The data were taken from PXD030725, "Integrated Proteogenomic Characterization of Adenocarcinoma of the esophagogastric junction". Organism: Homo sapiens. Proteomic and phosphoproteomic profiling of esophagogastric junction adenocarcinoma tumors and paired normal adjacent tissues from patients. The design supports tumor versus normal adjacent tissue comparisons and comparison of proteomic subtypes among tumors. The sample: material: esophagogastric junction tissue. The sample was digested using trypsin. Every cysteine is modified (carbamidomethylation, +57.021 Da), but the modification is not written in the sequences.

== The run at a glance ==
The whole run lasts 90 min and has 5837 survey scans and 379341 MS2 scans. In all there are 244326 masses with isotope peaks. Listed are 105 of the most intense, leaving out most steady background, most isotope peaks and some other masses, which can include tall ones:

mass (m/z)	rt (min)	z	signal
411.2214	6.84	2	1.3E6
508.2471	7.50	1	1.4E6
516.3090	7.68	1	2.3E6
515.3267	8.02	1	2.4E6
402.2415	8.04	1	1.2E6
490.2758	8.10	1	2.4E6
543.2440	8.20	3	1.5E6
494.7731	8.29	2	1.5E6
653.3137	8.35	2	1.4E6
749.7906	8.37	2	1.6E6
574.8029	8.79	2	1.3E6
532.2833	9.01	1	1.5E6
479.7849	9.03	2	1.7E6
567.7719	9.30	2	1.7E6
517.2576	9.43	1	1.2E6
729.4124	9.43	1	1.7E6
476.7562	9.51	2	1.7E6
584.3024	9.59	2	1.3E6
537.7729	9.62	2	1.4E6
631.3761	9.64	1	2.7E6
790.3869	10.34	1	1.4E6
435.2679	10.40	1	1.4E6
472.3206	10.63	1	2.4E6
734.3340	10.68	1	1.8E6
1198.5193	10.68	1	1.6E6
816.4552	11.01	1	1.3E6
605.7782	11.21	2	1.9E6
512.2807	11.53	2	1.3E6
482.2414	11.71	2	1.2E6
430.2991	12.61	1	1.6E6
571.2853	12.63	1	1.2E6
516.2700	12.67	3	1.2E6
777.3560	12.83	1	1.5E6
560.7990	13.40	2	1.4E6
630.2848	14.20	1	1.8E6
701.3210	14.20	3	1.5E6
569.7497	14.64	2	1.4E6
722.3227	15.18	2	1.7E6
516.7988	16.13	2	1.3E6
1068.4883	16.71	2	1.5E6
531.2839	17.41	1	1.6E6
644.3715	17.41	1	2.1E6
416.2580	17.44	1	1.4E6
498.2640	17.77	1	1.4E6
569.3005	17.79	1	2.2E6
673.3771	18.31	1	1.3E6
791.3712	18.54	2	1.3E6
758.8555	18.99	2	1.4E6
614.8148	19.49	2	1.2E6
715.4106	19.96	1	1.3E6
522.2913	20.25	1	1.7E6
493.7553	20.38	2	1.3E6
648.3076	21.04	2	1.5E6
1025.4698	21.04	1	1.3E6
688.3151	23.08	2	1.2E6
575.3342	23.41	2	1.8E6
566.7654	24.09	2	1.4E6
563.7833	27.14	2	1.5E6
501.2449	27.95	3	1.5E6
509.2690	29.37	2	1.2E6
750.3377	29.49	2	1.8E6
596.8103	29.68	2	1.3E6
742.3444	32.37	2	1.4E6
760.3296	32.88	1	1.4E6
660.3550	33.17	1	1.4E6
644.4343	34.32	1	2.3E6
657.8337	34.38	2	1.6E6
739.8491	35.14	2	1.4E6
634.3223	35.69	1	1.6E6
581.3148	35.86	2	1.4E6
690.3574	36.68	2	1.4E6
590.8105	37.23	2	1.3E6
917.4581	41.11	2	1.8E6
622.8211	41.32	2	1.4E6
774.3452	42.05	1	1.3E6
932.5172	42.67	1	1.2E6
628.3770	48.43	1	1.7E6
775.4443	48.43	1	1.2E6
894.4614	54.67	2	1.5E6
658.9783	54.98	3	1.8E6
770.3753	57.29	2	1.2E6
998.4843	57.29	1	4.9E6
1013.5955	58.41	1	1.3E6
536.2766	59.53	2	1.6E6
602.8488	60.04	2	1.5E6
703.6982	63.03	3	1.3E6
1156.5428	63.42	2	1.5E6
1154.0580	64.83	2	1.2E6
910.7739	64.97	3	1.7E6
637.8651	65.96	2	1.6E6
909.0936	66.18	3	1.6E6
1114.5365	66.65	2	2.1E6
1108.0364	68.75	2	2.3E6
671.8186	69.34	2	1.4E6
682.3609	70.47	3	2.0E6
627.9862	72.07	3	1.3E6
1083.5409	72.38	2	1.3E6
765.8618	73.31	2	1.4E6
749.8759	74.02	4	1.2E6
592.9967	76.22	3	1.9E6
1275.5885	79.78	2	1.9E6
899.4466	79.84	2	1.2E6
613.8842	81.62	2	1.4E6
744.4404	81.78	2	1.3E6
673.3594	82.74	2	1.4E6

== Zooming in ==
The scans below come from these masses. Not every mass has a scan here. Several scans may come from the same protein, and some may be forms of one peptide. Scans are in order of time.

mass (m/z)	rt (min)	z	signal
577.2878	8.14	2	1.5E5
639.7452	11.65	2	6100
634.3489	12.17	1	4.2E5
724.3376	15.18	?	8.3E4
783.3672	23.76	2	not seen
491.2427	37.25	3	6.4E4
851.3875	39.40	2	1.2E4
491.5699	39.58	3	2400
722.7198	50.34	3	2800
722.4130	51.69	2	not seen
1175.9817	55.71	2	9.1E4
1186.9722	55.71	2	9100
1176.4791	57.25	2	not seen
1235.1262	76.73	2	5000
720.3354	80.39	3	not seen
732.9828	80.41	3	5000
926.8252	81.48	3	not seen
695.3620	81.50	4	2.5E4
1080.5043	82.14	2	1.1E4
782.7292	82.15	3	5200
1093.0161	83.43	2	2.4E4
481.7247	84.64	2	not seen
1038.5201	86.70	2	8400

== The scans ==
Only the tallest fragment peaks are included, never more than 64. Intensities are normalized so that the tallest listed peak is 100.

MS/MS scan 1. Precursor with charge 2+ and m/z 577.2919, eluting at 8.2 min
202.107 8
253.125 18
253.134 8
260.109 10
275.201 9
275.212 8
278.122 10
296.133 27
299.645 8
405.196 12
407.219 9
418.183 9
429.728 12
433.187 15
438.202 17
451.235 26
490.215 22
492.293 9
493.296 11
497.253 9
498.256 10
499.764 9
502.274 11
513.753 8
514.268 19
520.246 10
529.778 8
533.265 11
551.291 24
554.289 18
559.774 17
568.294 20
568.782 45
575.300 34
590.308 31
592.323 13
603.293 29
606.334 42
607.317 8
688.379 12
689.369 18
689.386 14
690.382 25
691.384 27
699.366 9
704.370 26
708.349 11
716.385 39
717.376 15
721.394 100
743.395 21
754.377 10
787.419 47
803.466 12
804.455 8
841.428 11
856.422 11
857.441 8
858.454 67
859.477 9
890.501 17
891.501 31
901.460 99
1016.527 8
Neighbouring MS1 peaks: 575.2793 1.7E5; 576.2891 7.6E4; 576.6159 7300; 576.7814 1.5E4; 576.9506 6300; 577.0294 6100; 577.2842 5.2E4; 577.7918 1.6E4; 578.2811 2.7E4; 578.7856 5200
Rank 1: no reliable match

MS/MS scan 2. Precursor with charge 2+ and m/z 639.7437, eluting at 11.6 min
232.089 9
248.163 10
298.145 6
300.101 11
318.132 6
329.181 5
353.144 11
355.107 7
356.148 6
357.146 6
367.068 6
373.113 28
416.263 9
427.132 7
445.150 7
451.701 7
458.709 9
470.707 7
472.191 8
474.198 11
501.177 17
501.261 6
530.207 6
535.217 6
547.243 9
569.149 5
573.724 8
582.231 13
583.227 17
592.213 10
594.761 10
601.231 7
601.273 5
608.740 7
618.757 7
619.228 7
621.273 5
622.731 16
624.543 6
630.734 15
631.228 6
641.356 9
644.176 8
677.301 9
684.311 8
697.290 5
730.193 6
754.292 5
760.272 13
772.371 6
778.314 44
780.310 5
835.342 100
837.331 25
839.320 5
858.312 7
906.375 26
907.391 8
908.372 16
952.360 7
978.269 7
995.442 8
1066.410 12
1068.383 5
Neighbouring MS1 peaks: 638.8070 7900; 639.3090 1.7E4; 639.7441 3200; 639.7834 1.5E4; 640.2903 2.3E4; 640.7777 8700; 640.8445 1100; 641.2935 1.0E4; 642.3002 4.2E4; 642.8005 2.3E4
Rank 1: DPCAGPVCDCK
Certainty: very strong, 99%
Lower-ranked matches: -
Labelled peaks: y6 (778.314), y7 (835.342), y8 (906.375), y9 (1066.410), y10^2 (582.231), b3 (373.113), b5 (501.177), b7 (697.290), y10-NH3^2 (573.724), b3-H2O (355.107), b8-H2O (839.320), prec-H2O^2 (630.734), prec-NH3^2 (631.228)

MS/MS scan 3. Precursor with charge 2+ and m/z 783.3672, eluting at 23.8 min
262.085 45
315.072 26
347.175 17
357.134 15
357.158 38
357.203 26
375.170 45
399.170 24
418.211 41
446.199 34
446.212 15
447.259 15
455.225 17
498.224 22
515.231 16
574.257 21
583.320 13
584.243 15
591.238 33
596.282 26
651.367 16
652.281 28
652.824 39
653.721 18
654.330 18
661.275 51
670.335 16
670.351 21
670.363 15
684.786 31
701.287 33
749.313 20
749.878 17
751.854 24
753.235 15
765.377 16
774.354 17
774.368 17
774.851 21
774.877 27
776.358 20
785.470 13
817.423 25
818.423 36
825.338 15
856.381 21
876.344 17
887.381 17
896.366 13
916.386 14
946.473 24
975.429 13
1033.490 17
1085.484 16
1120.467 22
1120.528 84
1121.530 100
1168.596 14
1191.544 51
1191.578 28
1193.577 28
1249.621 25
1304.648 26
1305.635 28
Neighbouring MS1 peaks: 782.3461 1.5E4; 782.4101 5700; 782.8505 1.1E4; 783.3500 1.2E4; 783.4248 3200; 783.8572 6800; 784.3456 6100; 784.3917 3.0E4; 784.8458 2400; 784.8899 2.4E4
Rank 1: CTLASSEFSHEAVK
Certainty: very strong, 99%
Lower-ranked matches: -
Labelled peaks: y5 (583.320), y6 (670.351), y7 (817.423), y8 (946.473), y9 (1033.490), y10 (1120.528), y11 (1191.578), y11^2 (596.282), y12 (1304.648), y12^2 (652.824), b2 (262.085), b3 (375.170), b4 (446.212), b7 (749.313), b8 (896.366), b10 (1120.467), b3-H2O (357.158), b5-H2O (515.231), a3 (347.175), a4 (418.211), prec-H2O^2 (774.368), prec-NH3^2 (774.851), y10 13C (1121.530)

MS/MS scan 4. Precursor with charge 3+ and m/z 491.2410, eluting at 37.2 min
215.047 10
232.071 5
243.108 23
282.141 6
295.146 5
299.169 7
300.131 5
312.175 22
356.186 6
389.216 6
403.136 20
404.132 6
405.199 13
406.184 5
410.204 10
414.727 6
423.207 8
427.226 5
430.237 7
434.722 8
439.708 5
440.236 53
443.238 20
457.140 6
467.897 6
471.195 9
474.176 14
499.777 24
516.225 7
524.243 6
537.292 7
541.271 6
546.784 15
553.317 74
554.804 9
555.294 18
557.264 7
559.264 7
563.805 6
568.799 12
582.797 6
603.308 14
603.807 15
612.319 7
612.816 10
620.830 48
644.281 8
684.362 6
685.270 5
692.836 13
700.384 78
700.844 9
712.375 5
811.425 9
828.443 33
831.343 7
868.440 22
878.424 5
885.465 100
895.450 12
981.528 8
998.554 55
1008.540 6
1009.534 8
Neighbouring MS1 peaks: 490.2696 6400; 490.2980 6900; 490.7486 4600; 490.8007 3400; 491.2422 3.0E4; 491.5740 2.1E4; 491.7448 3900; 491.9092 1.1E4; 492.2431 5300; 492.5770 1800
Rank 1: ACNQLGQFLQHR
Certainty: very strong, 99%
Lower-ranked matches: -
Labelled peaks: y2 (312.175), y3 (440.236), y4 (553.317), y5 (700.384), y6 (828.443), y6^2 (414.727), y7 (885.465), y7^2 (443.238), y8 (998.554), y8^2 (499.777), y9^2 (563.805), y10^2 (620.830), y11^2 (700.844), b2 (232.071), b4 (474.176), b6 (644.281), y2-NH3 (295.146), y3-NH3 (423.207), y6-NH3 (811.425), y7-NH3 (868.440), y7-NH3^2 (434.722), y8-NH3 (981.528), y9-NH3^2 (555.294), y10-NH3^2 (612.319), internal NQ (243.108), internal QLG (299.169), internal QFL (389.216), internal CNQ (403.136), internal QLGQ (427.226), y10-NH3^2 13C (612.816)

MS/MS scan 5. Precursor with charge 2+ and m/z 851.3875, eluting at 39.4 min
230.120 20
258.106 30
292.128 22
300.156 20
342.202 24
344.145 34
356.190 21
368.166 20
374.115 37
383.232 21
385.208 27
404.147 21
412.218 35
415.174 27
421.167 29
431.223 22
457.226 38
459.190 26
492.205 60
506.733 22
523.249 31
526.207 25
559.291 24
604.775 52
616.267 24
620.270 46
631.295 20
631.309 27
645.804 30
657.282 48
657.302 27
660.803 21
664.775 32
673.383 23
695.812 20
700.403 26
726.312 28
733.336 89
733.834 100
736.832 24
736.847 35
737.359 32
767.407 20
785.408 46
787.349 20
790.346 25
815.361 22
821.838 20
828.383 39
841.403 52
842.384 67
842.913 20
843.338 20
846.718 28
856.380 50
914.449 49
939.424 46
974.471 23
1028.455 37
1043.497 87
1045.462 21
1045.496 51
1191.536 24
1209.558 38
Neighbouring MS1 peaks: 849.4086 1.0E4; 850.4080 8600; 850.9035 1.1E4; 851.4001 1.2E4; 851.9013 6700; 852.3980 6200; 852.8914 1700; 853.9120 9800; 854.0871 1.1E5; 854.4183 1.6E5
Rank 1: QTTVSNSQQAYQEAF
Certainty: moderate, 80%
Lower-ranked matches: none of these [very weak, 20%]
Labelled peaks: y5 (657.282), y7 (856.380), b6 (631.309), b9 (974.471), b10 (1045.496), b4-H2O (412.218), b8-H2O (828.383), b10-NH3 (1028.455), b11-NH3 (1191.536), prec-H2O^2 (842.384)

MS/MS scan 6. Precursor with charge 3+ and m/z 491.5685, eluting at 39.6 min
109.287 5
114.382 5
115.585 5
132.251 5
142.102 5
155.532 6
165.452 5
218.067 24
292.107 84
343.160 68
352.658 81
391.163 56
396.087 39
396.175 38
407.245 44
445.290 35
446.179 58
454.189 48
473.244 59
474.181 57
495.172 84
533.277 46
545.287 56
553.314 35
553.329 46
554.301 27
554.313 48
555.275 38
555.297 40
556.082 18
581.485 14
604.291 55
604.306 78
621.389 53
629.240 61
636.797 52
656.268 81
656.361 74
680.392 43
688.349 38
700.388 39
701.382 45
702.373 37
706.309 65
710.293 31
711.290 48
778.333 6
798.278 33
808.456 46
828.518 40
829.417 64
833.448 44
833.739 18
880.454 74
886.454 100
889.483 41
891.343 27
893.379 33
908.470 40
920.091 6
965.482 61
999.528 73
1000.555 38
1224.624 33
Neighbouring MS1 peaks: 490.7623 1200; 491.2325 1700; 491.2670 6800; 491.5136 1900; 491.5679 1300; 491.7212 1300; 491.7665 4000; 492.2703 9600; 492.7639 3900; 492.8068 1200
Rank 1: ACNQLGQ(deam)FLQHR
Certainty: very weak, 30%
Lower-ranked matches: ACNQLGQFLQ(deam)HR [very weak, 10%]; none of these [weak, 60%]
Labelled peaks (first sequence): y4 (553.314), y5 (700.388), y6 (829.417), y7 (886.454), y8 (999.528), b4 (474.181), y10-NH3 (1224.624), a4 (446.179)

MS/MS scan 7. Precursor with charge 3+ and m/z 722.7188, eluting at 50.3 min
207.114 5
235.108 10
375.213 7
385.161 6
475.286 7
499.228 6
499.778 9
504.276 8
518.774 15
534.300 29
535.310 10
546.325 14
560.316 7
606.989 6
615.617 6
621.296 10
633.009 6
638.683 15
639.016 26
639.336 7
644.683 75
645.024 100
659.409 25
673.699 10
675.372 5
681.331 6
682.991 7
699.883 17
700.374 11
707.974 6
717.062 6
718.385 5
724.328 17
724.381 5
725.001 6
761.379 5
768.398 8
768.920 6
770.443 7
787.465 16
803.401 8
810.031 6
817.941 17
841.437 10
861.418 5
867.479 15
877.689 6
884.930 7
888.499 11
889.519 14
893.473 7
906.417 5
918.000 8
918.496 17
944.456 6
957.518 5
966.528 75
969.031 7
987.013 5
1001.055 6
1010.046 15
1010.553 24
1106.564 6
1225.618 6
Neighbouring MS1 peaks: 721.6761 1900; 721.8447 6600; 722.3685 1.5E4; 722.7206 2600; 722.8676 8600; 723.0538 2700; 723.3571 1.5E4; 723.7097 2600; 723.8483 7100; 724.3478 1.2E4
Rank 1: FSPTVVHPGDLQTQLAVQTK
Certainty: very strong, 99%
Lower-ranked matches: -
Labelled peaks: y4 (475.286), y5 (546.325), y6 (659.409), y7 (787.465), y8 (888.499), y13^2 (699.883), y15^2 (817.941), y16^2 (867.479), y17^2 (918.000), y18^2 (966.528), y19^2 (1010.046), y19^3 (673.699), b2 (235.108), b7 (768.398), y7-NH3 (770.443), y9-H2O^2 (499.778), y18-H2O^2 (957.518), y19-H2O^2 (1001.055), a2 (207.114), internal PTVVH (534.300), y17^2 13C (918.496), y19^2 13C (1010.553)

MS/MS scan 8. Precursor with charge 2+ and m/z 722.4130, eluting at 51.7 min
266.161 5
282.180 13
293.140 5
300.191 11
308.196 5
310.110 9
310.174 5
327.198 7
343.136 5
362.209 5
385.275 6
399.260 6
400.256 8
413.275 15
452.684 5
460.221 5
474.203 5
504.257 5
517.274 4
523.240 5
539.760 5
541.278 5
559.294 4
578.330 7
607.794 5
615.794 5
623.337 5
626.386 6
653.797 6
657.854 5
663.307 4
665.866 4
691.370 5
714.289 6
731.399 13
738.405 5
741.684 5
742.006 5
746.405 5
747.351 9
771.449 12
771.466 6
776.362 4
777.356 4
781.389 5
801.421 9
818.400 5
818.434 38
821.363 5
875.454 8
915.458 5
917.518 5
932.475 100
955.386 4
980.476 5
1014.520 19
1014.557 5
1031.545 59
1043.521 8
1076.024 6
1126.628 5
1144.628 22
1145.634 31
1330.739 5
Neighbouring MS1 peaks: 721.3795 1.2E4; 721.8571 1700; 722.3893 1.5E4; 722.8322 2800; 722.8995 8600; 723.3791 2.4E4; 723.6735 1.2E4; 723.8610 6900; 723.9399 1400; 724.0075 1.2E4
Rank 1: ISVLVNSNSELIR
Certainty: very strong, 99%
Lower-ranked matches: -
Labelled peaks: y6 (731.399), y7 (818.434), y8 (932.475), y9 (1031.545), y10 (1144.628), y12 (1330.739), y12^2 (665.866), b3 (300.191), b4 (413.275), b6 (626.386), y8-NH3 (915.458), y9-NH3 (1014.520), y10-H2O (1126.628), b3-H2O (282.180), internal SVLV (399.260), y10 13C (1145.634)

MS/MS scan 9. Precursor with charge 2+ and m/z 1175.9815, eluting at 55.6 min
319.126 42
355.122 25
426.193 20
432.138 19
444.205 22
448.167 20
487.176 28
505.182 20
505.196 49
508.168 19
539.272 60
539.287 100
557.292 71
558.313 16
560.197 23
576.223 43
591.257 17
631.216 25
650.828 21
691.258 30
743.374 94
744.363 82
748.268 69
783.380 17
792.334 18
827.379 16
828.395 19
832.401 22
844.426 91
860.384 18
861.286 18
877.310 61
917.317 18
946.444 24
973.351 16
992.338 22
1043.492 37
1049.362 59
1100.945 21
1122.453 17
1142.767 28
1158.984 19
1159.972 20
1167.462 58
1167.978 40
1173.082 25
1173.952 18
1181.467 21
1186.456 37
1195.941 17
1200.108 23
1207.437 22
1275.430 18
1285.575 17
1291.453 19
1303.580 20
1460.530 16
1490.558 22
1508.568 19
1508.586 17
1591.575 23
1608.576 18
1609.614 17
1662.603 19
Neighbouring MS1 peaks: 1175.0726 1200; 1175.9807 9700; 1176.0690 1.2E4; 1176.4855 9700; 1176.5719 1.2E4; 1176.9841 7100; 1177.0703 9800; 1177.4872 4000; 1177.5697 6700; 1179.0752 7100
Rank 1: DNLTLWTSENQGDEGDAGEGEN
Certainty: very strong, 99%
Lower-ranked matches: -
Labelled peaks: y3 (319.126), y4 (448.167), y5 (505.182), y6 (576.223), y7 (691.258), y8 (748.268), y9 (877.310), y10 (992.338), y11 (1049.362), y13 (1291.453), y16 (1608.576), b4 (444.205), b5 (557.292), b6 (743.374), b7 (844.426), y5-H2O (487.176), y16-NH3 (1591.575), b4-H2O (426.193), b5-H2O (539.287), b7-NH3 (827.379), b11-NH3 (1285.575), prec-NH3^2 (1167.462)

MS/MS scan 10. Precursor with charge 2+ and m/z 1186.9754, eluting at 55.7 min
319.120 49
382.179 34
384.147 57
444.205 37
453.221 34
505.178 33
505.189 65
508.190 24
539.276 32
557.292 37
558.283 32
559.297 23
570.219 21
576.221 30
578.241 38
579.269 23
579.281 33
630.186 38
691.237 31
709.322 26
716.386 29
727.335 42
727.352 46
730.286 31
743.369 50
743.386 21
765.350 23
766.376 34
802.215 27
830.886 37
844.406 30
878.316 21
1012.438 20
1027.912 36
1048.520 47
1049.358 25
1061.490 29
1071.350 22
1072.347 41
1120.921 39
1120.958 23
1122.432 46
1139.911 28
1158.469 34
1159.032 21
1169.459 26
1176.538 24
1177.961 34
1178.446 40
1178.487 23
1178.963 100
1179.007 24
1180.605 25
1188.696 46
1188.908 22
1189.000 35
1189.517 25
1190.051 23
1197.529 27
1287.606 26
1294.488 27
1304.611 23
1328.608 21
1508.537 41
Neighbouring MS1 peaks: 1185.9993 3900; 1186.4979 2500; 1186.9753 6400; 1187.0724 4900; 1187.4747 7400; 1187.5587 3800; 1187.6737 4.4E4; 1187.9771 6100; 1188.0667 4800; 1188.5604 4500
Rank 1: DNLTLWTSENQGDEGDAGEGEN with a sodium ion in place of a proton (+21.982 Da) (unlocalised)
Certainty: weak, 40%
Lower-ranked matches: none of these [weak, 60%]
Labelled peaks: y3 (319.120), y5 (505.189), y6 (576.221), y7 (691.237), y11 (1071.350), b4 (444.205), b5 (557.292), b6 (743.369), b7 (844.406), b5-H2O (539.276), prec-H2O^2 (1177.961), prec-NH3^2 (1178.446)

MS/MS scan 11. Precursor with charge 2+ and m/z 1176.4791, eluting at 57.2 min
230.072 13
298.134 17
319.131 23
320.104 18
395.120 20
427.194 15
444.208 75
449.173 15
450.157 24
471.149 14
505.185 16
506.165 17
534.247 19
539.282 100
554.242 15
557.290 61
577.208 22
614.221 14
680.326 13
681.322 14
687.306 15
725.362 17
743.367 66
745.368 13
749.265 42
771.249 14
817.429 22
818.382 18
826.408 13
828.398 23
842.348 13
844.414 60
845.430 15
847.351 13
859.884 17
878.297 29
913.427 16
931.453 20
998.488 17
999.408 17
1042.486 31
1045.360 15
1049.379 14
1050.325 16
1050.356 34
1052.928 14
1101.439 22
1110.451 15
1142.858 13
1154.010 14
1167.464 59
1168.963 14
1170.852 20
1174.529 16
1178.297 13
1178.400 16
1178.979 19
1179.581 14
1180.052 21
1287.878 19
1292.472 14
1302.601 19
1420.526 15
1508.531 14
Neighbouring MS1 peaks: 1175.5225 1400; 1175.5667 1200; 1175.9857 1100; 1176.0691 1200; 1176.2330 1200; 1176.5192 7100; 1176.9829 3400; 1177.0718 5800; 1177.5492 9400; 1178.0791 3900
Against scan 9, this peptide measures about 1.00 Da heavier. The peaks in common include that scan's b4, b5, b6 and b7. Moved by the same mass: that scan's y5 to 506.165, y6 to 577.208, y8 to 749.265, y9 to 878.297, y11 to 1050.356.
Rank 1: DNLTLWTSENQGDEGDAGEGEN(deam)
Certainty: very strong, 98%
Lower-ranked matches: -
Labelled peaks: y3 (320.104), y5 (506.165), y6 (577.208), y8 (749.265), y9 (878.297), y11 (1050.356), y12 (1178.400), y13 (1292.472), y15 (1508.531), b4 (444.208), b5 (557.290), b6 (743.367), b7 (844.414), b8 (931.453), b10 (1174.529), b11 (1302.601), b5-H2O (539.282), b6-H2O (725.362), b7-H2O (826.408), b8-H2O (913.427), b9-H2O (1042.486), prec-H2O^2 (1167.464)

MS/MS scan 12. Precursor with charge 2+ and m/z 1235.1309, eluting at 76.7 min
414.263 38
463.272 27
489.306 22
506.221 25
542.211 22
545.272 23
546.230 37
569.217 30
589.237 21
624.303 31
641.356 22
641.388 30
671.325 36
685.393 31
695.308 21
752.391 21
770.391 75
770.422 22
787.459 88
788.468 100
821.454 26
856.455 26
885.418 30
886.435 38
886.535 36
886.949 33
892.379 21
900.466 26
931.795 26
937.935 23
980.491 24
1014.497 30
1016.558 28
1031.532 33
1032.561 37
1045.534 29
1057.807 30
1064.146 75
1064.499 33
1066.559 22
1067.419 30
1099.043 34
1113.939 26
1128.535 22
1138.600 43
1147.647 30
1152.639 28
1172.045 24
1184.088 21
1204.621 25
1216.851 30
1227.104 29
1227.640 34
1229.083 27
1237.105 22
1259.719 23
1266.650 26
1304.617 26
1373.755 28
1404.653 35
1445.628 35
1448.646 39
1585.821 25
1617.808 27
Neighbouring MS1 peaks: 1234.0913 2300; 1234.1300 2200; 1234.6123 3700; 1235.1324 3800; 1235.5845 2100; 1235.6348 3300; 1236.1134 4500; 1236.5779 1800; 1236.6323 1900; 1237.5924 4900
Rank 1: GSALLDNVDPNPENFVGAGIIQTK
Certainty: strong, 90%
Lower-ranked matches: -
Labelled peaks: y4 (489.306), y8 (787.459), y9 (886.535), y11 (1147.647), y13 (1373.755), y19^2 (1014.497), b7 (671.325), b8 (770.391), b9 (885.418), y6-H2O (641.388), y8-NH3 (770.422), y10-NH3 (1016.558), b8-H2O (752.391), b13-H2O (1304.617)

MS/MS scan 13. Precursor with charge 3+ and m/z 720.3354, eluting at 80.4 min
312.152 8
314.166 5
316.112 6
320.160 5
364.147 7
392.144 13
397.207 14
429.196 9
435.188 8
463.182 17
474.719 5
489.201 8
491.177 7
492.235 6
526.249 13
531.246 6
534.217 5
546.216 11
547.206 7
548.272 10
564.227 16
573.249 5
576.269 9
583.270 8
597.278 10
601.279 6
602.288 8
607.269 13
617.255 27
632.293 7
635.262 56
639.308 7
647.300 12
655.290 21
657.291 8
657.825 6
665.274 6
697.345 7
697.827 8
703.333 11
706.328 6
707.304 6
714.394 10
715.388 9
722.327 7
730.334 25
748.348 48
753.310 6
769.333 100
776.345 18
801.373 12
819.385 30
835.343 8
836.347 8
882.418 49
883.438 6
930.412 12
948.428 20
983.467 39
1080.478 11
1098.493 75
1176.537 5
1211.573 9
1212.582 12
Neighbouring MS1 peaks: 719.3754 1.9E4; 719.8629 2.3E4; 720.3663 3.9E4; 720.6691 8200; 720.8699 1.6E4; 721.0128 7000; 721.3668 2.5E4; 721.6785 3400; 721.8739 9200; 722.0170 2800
Rank 1: TAFDEAIAELDTLNEESYK
Certainty: very strong, 99%
Lower-ranked matches: -
Labelled peaks: y3 (397.207), y4 (526.249), y5 (655.290), y6 (769.333), y7 (882.418), y8 (983.467), y8^2 (492.235), y9 (1098.493), y10 (1211.573), y12^2 (706.328), b3 (320.160), b4 (435.188), b5 (564.227), b6 (635.262), b7 (748.348), b8 (819.385), b9 (948.428), b11 (1176.537), y9-H2O (1080.478), b5-H2O (546.216), b6-H2O (617.255), b7-H2O (730.334), b8-H2O (801.373), b9-H2O (930.412), a6 (607.269), internal DEA (316.112), internal FDE (392.144), internal DEAI (429.196), internal AFDE (463.182), y10 13C (1212.582)

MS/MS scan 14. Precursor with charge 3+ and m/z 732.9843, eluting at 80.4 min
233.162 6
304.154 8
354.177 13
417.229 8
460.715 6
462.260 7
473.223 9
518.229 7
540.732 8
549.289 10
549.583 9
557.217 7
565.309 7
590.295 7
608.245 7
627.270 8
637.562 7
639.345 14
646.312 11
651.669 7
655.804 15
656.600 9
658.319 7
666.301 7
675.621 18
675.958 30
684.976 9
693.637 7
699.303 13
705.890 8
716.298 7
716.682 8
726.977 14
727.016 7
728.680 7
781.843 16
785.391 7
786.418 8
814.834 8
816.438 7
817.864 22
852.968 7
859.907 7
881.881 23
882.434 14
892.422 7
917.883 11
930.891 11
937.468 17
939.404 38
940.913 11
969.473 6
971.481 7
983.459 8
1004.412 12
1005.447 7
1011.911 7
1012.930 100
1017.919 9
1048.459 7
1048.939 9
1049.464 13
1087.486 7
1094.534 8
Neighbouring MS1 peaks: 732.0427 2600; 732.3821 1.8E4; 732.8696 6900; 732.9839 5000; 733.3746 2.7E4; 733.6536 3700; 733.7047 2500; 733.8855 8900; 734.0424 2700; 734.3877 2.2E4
Rank 1: TAFDEAIAELDTLNEESYK + a calcium ion in place of two protons (+37.947 Da) (site open)
Certainty: weak, 40%
Lower-ranked matches: none of these [weak, 60%]
Labelled peaks: y8 (983.459), y13^2 (781.843), y15^2 (881.881), y16^2 (939.404), y17^2 (1012.930), y17^3 (675.621), y18^2 (1048.459), y18^3 (699.303), y9-H2O^2 (540.732), y12-H2O^2 (716.298), y16-NH3^2 (930.891), y17-NH3^2 (1004.412), prec-H2O^3 (726.977), y17^3 13C (675.958)

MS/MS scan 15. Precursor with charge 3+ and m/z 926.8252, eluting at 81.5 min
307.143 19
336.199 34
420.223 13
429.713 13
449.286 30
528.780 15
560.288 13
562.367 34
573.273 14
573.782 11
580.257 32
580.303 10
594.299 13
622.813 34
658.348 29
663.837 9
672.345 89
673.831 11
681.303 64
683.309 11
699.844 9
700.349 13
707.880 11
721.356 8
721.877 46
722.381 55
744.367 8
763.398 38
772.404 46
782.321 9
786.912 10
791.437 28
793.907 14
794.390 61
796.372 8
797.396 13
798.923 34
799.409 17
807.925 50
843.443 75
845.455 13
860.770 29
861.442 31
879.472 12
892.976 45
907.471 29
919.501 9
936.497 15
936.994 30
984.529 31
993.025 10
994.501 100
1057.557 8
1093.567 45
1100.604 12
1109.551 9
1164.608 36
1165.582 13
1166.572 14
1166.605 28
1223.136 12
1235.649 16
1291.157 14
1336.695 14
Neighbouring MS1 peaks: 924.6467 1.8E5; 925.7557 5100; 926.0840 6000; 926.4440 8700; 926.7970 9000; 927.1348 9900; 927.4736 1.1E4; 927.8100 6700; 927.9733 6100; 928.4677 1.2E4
Rank 1: VVHLLNDQHMGVVTAAVSLITCLCK
Certainty: very strong, 99%
Lower-ranked matches: -
Labelled peaks: y2 (307.143), y3 (420.223), y4 (580.257), y5 (681.303), y6 (794.390), y7 (907.471), y8 (994.501), y9 (1093.567), y10 (1164.608), y11 (1235.649), y12 (1336.695), y21^2 (1165.582), y23^3 (860.770), b3 (336.199), b4 (449.286), b5 (562.367), b7 (791.437), b8 (919.501), b9^2 (528.780), b10^2 (594.299), b11^2 (622.813), b12^2 (672.345), b13^2 (721.877), b14^2 (772.404), b15^2 (807.925), b16^2 (843.443), b17^2 (892.976), b18^2 (936.497), b19^2 (993.025), b12-NH3^2 (663.837), b14-H2O^2 (763.398), b15-H2O^2 (798.923), b15-NH3^2 (799.409), b19-NH3^2 (984.529), b13^2 13C (722.381), b18^2 13C (936.994)

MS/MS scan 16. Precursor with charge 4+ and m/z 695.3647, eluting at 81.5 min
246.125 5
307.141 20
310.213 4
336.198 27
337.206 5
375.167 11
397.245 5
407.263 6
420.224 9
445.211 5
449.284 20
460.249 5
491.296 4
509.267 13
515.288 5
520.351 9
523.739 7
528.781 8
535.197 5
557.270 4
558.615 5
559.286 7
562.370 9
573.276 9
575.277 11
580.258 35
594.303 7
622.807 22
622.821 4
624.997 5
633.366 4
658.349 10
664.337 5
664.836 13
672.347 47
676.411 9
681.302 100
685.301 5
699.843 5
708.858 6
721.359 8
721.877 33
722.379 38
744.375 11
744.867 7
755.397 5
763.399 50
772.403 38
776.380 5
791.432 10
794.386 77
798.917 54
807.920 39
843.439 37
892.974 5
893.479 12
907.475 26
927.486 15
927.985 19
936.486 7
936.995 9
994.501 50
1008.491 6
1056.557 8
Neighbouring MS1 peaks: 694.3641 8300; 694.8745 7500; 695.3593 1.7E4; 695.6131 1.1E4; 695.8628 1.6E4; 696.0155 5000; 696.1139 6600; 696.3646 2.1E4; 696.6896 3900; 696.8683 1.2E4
Same neutral mass as scan 15, in a different charge state and at about the same time. The peaks in common include that scan's b18^2, y2, y3, y4, y5, y6, y7 and y8.
Rank 1: VVHLLNDQHMGVVTAAVSLITCLCK
Certainty: very strong, 99%
Lower-ranked matches: -
Labelled peaks: y2 (307.141), y3 (420.224), y4 (580.258), y5 (681.302), y6 (794.386), y7 (907.475), y8 (994.501), b3 (336.198), b4 (449.284), b5 (562.370), b6 (676.411), b7 (791.432), b8^2 (460.249), b9 (1056.557), b9^2 (528.781), b10^2 (594.303), b11^2 (622.807), b12^2 (672.347), b13^2 (721.877), b14^2 (772.403), b15^2 (807.920), b16^2 (843.439), b17^2 (892.974), b18^2 (936.486), y6-H2O (776.380), b14-H2O^2 (763.399), b15-H2O^2 (798.917), b18-H2O^2 (927.486), b18-NH3^2 (927.985), internal ITC (375.167), internal TCLC (535.197), b13^2 13C (722.379), b18^2 13C (936.995)

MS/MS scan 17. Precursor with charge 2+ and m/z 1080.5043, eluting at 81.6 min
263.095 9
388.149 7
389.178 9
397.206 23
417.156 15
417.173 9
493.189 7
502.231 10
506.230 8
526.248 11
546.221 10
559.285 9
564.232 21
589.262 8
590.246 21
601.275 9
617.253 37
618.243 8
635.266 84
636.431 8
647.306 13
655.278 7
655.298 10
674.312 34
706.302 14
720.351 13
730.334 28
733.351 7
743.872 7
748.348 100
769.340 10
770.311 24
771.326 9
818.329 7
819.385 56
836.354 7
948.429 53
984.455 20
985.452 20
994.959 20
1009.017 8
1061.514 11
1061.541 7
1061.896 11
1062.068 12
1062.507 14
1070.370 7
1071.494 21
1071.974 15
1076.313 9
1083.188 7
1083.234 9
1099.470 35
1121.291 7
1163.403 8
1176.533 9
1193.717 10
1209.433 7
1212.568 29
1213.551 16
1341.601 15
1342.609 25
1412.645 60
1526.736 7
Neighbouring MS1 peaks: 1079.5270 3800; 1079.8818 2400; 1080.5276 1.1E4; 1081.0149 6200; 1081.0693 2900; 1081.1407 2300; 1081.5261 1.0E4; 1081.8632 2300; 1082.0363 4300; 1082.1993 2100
Relative to scan 13, this peptide measures about 1.01 Da heavier. The peaks in common include scan 13's b6, b7, b8, b9, b11, y3, y4 and y5. Moved by the same mass: that scan's y8 to 984.455, y10 to 1212.568.
Rank 1: TAFDEAIAELDTLN(deam)EESYK
Certainty: very strong, 98%
Lower-ranked matches: -
Labelled peaks: y3 (397.206), y4 (526.248), y5 (655.298), y6 (770.311), y8 (984.455), y9 (1099.470), y10 (1212.568), y11 (1341.601), y12 (1412.645), b5 (564.232), b6 (635.266), b7 (748.348), b8 (819.385), b9 (948.429), b10 (1061.514), b11 (1176.533), y17-H2O^2 (985.452), b4-H2O (417.173), b5-H2O (546.221), b6-H2O (617.253), b7-H2O (730.334), a7 (720.351), prec-H2O^2 (1071.494), prec-NH3^2 (1071.974)

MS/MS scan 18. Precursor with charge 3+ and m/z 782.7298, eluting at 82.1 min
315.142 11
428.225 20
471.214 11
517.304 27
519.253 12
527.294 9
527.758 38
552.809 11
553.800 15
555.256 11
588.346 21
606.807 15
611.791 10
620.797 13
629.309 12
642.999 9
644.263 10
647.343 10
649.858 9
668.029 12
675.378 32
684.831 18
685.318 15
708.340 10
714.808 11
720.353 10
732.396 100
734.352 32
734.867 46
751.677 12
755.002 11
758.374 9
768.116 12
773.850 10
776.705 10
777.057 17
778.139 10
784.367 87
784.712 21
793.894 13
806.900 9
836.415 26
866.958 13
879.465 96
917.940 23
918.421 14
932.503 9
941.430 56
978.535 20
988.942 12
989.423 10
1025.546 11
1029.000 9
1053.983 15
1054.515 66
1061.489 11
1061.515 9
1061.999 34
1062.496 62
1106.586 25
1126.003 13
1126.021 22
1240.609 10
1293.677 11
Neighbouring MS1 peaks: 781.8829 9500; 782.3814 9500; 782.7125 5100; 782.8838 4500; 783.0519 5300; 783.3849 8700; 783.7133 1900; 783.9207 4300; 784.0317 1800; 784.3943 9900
Rank 1: NREEDPSLLWQVFGSATGLAR
Certainty: very strong, 99%
Lower-ranked matches: -
Labelled peaks: y5 (517.304), y6 (588.346), y7 (675.378), y8 (732.396), y9 (879.465), y10 (978.535), y11 (1106.586), y11^2 (553.800), b5 (644.263), b8 (941.430), b8^2 (471.214), b9 (1054.515), b9^2 (527.758), b10 (1240.609), b10^2 (620.797), b11^2 (684.831), b12^2 (734.352), b14^2 (836.415), b9-NH3^2 (519.253), b10-H2O^2 (611.791), prec-NH3^3 (777.057), internal WQ (315.142), internal LWQ (428.225), internal LWQV (527.294)

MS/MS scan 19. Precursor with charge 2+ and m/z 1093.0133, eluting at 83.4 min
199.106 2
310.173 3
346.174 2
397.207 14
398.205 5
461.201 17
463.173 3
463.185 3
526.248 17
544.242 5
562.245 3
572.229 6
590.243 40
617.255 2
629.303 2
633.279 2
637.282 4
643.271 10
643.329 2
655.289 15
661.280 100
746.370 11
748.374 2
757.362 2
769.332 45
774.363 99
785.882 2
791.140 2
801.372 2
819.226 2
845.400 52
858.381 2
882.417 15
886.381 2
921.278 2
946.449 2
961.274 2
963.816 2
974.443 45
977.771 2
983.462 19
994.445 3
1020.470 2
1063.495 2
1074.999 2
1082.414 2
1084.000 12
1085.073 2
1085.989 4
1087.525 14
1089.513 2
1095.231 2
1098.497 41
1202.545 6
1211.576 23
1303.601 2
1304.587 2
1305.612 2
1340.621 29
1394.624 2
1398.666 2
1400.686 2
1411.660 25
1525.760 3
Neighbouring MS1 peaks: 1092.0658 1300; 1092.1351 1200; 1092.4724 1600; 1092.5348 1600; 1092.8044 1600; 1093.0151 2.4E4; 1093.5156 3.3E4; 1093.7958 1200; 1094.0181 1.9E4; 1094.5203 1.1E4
Compared with scan 13, the neutral mass is about 26.03 Da heavier. The peaks in common include that scan's y3, y4, y5, y6, y7, y8, y9 and y10. Shifted by that mass: scan 13's b5 to 590.243, b6 to 661.280, b7 to 774.363, b8 to 845.400, b9 to 974.443.
Rank 1: (+26)-TAFDEAIAELDTLNEESYK
Certainty: strong, 90%
Lower-ranked matches: -
Labelled peaks: y2 (310.173), y3 (397.207), y4 (526.248), y5 (655.289), y6 (769.332), y7 (882.417), y8 (983.462), y9 (1098.497), y10 (1211.576), y11 (1340.621), y12 (1411.660), b2 (199.106), b3 (346.174), b4 (461.201), b5 (590.243), b6 (661.280), b7 (774.363), b8 (845.400), b9 (974.443), b10 (1087.525), b11 (1202.545), b12 (1303.601), y5-H2O (637.282), y12-NH3 (1394.624), y18-H2O^2 (1020.470), b5-H2O (572.229), b6-H2O (643.271), b13-H2O (1398.666), a5 (562.245), a7 (746.370), a9 (946.449), prec-H2O^2 (1084.000)

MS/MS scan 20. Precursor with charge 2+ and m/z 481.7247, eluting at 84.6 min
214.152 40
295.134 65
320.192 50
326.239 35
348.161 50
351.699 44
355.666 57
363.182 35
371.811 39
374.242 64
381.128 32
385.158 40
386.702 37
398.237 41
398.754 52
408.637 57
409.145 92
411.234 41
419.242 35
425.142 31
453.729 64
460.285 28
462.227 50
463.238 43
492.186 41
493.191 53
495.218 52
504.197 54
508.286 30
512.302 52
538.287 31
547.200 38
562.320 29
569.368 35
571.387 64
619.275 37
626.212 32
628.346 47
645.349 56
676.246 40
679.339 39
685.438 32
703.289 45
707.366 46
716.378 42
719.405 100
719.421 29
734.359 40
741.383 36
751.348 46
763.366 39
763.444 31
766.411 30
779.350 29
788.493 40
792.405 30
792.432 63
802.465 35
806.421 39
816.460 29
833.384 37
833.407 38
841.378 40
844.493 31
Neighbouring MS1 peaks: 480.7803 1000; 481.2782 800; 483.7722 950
Rank 1: no peptide assigned

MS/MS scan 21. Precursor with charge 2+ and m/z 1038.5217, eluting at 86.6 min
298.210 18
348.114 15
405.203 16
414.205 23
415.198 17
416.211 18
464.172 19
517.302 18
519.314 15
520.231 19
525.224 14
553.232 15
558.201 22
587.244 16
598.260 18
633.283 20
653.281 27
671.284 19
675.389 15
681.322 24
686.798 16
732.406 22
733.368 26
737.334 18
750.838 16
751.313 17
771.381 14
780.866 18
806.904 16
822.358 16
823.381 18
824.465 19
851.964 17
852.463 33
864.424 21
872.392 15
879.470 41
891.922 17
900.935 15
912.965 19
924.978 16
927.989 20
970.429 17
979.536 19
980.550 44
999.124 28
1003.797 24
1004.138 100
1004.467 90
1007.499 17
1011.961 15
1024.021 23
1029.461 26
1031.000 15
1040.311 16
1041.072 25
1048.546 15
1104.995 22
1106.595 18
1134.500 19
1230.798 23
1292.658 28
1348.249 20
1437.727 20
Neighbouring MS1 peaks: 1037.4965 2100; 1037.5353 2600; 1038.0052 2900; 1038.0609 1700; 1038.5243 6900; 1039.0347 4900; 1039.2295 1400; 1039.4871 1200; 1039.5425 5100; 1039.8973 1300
Relative to scan 18, this peptide measures about 270.14 Da lighter. Shared peaks include that scan's y5, y7, y8, y9 and y11. Shifted by that mass: scan 18's b8 to 671.284 (b6 here).
Rank 1: EEDPSLLWQVFGSATGLAR
Certainty: very strong, 99%
Lower-ranked matches: -
Labelled peaks: y5 (517.302), y7 (675.389), y8 (732.406), y9 (879.470), y11 (1106.595), y12 (1292.658), y16^2 (851.964), b5 (558.201), b6 (671.284), b6-H2O (653.281), y16^2 13C (852.463)

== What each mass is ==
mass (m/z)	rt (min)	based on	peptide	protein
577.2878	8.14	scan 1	unlabelled	-
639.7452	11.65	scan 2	DPCAGPVCDCK	CACNA2D1
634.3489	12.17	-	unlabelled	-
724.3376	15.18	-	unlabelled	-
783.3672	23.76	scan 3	CTLASSEFSHEAVK	AP2A1 (or a close relative)
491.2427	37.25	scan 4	ACNQLGQFLQHR	AP2A1 (or a close relative)
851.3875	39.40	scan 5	QTTVSNSQQAYQEAF (uncertain)	YWHAB, if the peptide is right
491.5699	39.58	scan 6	ACNQLGQ(deam)FLQHR (only a guess)	AP2A1 (or a close relative), if the peptide is right
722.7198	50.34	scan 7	FSPTVVHPGDLQTQLAVQTK	AP2A1
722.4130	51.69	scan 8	ISVLVNSNSELIR	AP2A1 (or a close relative)
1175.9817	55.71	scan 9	DNLTLWTSENQGDEGDAGEGEN	YWHAB
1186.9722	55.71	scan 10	DNLTLWTSENQGDEGDAGEGEN plus a sodium ion in place of a proton (+21.982 Da), site not determined (only a guess)	YWHAB, if the peptide is right
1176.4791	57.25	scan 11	DNLTLWTSENQGDEGDAGEGEN(deam)	YWHAB
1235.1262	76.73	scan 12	GSALLDNVDPNPENFVGAGIIQTK	AP2A1
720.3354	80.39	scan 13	TAFDEAIAELDTLNEESYK	YWHAB
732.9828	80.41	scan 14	TAFDEAIAELDTLNEESYK with a calcium ion in place of two protons (+37.947 Da) (unlocalised) (only a guess)	YWHAB, if the peptide is right
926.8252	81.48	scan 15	VVHLLNDQHMGVVTAAVSLITCLCK	AP2A1
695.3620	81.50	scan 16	VVHLLNDQHMGVVTAAVSLITCLCK	AP2A1
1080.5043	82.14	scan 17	TAFDEAIAELDTLN(deam)EESYK	YWHAB
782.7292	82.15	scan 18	NREEDPSLLWQVFGSATGLAR	CACNA2D1
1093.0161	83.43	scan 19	(+26)-TAFDEAIAELDTLNEESYK	YWHAB
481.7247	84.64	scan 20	unlabelled	-
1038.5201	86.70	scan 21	EEDPSLLWQVFGSATGLAR	CACNA2D1

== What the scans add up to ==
- Scans 2, 18 and 21: 3 peptides of Voltage-dependent calcium channel subunit alpha-2/delta-1 (CACNA2D1, P54289). These scans cover residues 196-216 and 832-842 of its 1103 residues.
- Scans 3, 4, 7, 8, 12, 15 and 16: 6 peptides of AP-2 complex subunit alpha-1 (AP2A1, O95782). These scans cover residues 98-110, 192-216, 330-341, 354-367, 791-810 and 912-935 of its 977 residues. 3 of the peptides could also come from a close relative. Scan 6 may belong here too.
- Scans 9, 11, 13, 17 and 19: 2 peptides of 14-3-3 protein beta/alpha (YWHAB, P31946). These scans cover residues 196-214 and 225-246 of its 246 residues. Scans 5, 10 and 14 may belong here too.